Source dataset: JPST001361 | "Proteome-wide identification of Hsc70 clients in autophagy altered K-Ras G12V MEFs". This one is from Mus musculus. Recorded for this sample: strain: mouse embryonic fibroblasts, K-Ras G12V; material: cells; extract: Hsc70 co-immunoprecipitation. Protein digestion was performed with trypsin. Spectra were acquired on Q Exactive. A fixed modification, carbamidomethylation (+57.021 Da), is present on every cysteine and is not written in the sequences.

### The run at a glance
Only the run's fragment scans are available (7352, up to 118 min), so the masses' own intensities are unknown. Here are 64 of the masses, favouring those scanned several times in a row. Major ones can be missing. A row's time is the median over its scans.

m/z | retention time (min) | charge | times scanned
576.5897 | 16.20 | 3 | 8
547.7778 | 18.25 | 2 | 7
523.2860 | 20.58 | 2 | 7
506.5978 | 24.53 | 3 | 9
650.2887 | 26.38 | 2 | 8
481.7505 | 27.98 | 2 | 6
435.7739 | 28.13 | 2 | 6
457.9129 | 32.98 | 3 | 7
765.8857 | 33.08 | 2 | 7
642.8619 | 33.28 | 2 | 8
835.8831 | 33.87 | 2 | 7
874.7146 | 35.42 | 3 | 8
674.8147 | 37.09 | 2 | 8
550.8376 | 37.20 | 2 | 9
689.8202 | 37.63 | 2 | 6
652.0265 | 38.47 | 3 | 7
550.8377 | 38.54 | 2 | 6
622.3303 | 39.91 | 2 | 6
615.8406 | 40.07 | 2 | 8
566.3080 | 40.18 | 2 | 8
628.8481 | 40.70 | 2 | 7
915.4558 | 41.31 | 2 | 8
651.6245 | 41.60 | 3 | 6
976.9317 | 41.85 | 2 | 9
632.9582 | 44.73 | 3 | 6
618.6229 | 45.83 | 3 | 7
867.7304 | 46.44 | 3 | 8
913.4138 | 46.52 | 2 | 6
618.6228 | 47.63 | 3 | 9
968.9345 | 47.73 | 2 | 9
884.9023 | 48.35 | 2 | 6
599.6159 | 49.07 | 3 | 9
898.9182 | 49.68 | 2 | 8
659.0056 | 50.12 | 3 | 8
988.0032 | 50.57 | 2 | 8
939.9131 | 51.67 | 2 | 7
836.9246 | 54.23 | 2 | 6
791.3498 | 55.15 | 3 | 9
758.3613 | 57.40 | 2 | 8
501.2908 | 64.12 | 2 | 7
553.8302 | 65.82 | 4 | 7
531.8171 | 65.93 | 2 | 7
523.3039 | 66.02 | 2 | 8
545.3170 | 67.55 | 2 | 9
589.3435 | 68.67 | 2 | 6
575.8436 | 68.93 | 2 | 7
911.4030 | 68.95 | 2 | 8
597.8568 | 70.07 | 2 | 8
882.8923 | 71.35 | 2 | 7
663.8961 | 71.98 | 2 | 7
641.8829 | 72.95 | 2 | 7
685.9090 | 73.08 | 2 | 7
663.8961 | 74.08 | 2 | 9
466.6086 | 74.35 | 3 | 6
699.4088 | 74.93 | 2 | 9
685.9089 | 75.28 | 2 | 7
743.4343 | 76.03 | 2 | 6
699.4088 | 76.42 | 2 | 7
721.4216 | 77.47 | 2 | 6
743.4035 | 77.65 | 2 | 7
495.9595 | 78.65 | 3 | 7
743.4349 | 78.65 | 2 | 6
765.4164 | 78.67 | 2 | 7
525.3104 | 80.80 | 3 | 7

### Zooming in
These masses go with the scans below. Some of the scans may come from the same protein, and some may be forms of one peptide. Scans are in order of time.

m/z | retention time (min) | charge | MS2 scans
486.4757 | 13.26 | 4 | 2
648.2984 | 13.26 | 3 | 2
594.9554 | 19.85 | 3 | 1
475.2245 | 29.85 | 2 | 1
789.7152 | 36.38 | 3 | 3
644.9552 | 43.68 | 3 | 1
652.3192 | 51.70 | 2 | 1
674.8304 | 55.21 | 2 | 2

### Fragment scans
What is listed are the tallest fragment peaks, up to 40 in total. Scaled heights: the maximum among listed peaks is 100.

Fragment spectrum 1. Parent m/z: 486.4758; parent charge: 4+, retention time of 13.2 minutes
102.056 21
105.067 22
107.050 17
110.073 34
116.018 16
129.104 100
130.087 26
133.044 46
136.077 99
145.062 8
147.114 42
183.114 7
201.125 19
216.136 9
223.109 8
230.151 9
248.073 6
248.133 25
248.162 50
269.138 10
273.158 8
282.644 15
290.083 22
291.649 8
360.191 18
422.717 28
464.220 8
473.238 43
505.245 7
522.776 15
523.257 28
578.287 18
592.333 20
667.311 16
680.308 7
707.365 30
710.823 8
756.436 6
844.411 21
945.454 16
Fragment assignments: 147.114 (y1), 216.136 (b2), 273.158 (b3), 201.125 (b4 2+), 129.104 (y1-H2O), 130.087 (y1-NH3), 102.056 (immonium E), 133.044 (immonium C(cam))
Call: KSGKECSLVDMMMPSDK
P(correct): 60%
Alternatives: EKPGCKSCGETFNSITK [5%]

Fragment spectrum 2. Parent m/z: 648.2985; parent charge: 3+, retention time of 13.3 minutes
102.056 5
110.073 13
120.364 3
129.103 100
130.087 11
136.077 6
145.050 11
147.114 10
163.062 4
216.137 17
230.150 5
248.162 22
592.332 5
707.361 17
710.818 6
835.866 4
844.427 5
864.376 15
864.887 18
Fragment assignments: 147.114 (y1), 835.866 (y14 2+), 864.376 (y15 2+), 216.137 (b2), 129.103 (y1-H2O), 130.087 (y1-NH3), 102.056 (immonium E)
Call: KSGKECSLVDMMMPSDK
P(correct): 60%
Alternatives: none close

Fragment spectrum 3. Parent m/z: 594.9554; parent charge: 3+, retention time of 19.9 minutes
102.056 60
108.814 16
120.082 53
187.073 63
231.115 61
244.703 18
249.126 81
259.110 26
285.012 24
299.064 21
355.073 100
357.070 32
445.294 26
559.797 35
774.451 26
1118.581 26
Fragment assignments: 445.294 (y4), 774.451 (y7), 1118.581 (y10), 559.797 (y10 2+), 259.110 (b2-H2O), 102.056 (a1), 249.126 (a2), 187.073 (int. GE), 120.082 (immonium F)
Call: EFGETTSEQTEVAARK
P(correct): 60%
Alternatives: none close

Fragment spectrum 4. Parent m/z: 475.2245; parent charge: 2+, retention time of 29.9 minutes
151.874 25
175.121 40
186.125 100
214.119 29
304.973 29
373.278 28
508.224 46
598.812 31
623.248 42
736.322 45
Fragment assignments: 175.121 (y1), 508.224 (y4), 623.248 (y5), 736.322 (y6), 214.119 (b2), 186.125 (a2)
Call: NVLDMSDR
P(correct): 99%
Alternatives: none close

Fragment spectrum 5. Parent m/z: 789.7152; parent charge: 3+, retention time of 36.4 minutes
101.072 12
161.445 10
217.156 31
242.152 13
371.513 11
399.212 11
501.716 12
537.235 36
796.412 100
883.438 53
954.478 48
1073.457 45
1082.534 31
Fragment assignments: no ion series assigned
Call: no reliable match

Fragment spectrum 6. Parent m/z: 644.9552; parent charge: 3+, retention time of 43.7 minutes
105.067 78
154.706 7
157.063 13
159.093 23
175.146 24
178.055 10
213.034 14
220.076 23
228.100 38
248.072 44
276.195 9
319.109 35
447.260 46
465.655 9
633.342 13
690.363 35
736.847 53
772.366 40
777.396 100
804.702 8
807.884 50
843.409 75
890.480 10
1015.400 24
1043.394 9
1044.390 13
Fragment assignments: no ion series assigned
Call: no reliable match

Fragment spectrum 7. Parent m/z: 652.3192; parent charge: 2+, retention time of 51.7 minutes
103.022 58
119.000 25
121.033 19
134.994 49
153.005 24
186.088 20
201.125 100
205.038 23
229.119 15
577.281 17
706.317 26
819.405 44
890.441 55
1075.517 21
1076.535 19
Fragment assignments: 577.281 (y4), 706.317 (y5), 819.405 (y6), 890.441 (y7), 1075.517 (y9), 229.119 (b2), 201.125 (a2), 186.088 (int. GQ)
Call: DIGQAIECLER
P(correct): 99%
Alternatives: none close

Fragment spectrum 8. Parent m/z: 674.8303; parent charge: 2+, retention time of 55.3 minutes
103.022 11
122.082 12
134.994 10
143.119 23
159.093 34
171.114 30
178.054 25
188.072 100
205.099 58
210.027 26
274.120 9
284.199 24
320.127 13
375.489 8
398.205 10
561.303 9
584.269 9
Fragment assignments: 205.099 (y1), 320.127 (y2), 171.114 (b2), 284.199 (b3), 561.303 (b5), 143.119 (a2), 398.205 (int. PATQ), 584.269 (int. PATQAD), 159.093 (immonium W)
Call: AVIYNPATQADW
P(correct): 90%
Alternatives: none close

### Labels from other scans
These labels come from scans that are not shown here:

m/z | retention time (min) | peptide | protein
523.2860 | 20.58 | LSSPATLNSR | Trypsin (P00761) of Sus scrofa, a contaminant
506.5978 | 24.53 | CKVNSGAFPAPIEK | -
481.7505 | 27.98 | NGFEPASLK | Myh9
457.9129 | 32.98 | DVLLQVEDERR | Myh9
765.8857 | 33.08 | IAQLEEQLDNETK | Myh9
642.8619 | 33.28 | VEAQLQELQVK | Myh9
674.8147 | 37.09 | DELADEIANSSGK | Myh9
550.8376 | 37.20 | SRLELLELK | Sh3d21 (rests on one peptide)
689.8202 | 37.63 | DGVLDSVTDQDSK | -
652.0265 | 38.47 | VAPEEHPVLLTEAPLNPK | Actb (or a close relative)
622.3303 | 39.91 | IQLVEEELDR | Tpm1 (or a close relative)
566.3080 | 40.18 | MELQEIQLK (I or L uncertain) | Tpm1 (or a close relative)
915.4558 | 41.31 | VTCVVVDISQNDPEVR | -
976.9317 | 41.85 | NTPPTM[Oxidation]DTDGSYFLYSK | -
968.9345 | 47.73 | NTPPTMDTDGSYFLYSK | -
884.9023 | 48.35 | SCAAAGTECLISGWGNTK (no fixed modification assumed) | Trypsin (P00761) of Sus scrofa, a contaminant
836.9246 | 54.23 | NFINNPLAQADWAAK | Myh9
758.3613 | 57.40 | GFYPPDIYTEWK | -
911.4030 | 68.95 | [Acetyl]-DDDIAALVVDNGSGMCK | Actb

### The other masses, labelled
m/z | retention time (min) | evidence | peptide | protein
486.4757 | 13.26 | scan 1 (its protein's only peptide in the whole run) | KSGKECSLVDMMMPSDK (uncertain) | Ofd1, if the peptide is right (rests on one peptide)
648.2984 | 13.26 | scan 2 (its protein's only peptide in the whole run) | KSGKECSLVDMMMPSDK (uncertain) | Ofd1, if the peptide is right (rests on one peptide)
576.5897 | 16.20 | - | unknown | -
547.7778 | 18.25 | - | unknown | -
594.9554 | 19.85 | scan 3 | EFGETTSEQTEVAARK (uncertain) | Svil, if the peptide is right
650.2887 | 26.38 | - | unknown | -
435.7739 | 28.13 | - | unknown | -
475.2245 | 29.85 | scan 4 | NVLDMSDR | Xirp2
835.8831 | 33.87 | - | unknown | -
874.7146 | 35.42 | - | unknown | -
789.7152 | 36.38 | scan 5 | unknown | -
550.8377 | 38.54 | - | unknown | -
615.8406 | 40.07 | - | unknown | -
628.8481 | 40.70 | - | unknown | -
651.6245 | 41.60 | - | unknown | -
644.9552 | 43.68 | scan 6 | unknown | -
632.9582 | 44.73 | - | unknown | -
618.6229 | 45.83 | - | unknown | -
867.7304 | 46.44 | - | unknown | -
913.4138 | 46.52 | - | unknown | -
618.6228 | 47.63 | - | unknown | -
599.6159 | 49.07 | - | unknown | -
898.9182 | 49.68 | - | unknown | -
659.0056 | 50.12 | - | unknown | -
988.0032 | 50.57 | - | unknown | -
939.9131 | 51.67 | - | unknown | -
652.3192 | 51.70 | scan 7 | DIGQAIECLER | Xirp2
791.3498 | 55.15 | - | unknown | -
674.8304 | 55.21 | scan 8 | AVIYNPATQADW | Myh10
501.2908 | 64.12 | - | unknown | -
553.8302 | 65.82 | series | probably an ethoxylated polymer, in a series 44.026 Da apart in neutral mass | -
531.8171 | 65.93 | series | probably an ethoxylated polymer, in a series 44.026 Da apart in neutral mass | -
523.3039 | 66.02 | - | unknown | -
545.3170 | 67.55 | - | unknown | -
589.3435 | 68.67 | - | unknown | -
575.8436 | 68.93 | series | probably an ethoxylated polymer, in a series 44.026 Da apart in neutral mass | -
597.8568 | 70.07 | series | probably an ethoxylated polymer, in a series 44.026 Da apart in neutral mass | -
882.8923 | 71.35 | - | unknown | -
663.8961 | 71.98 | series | probably an ethoxylated polymer, in a series 44.026 Da apart in neutral mass | -
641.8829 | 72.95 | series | probably an ethoxylated polymer, in a series 44.026 Da apart in neutral mass | -
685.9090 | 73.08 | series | probably an ethoxylated polymer, in a series 44.026 Da apart in neutral mass | -
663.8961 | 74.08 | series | probably an ethoxylated polymer, in a series 44.026 Da apart in neutral mass | -
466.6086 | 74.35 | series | probably an ethoxylated polymer, in a series 44.026 Da apart in neutral mass | -
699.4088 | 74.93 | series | probably an ethoxylated polymer, in a series 44.026 Da apart in neutral mass | -
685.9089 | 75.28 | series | probably an ethoxylated polymer, in a series 44.026 Da apart in neutral mass | -
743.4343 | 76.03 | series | probably an ethoxylated polymer, in a series 44.026 Da apart in neutral mass | -
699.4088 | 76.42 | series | probably an ethoxylated polymer, in a series 44.026 Da apart in neutral mass | -
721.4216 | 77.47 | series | probably an ethoxylated polymer, in a series 44.026 Da apart in neutral mass | -
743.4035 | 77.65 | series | probably an ethoxylated polymer, in a series 44.026 Da apart in neutral mass | -
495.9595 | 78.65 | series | probably an ethoxylated polymer, in a series 44.026 Da apart in neutral mass | -
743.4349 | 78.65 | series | probably an ethoxylated polymer, in a series 44.026 Da apart in neutral mass | -
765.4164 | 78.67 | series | probably an ethoxylated polymer, in a series 44.026 Da apart in neutral mass | -
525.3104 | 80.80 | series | probably an ethoxylated polymer, in a series 44.026 Da apart in neutral mass | -

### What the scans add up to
- Scans 4 and 7: 2 peptides of Xin actin-binding repeat-containing protein 2 (Xirp2, Q4U4S6). These scans cover residues 1666-1676 and 1827-1834 of its 3784 residues.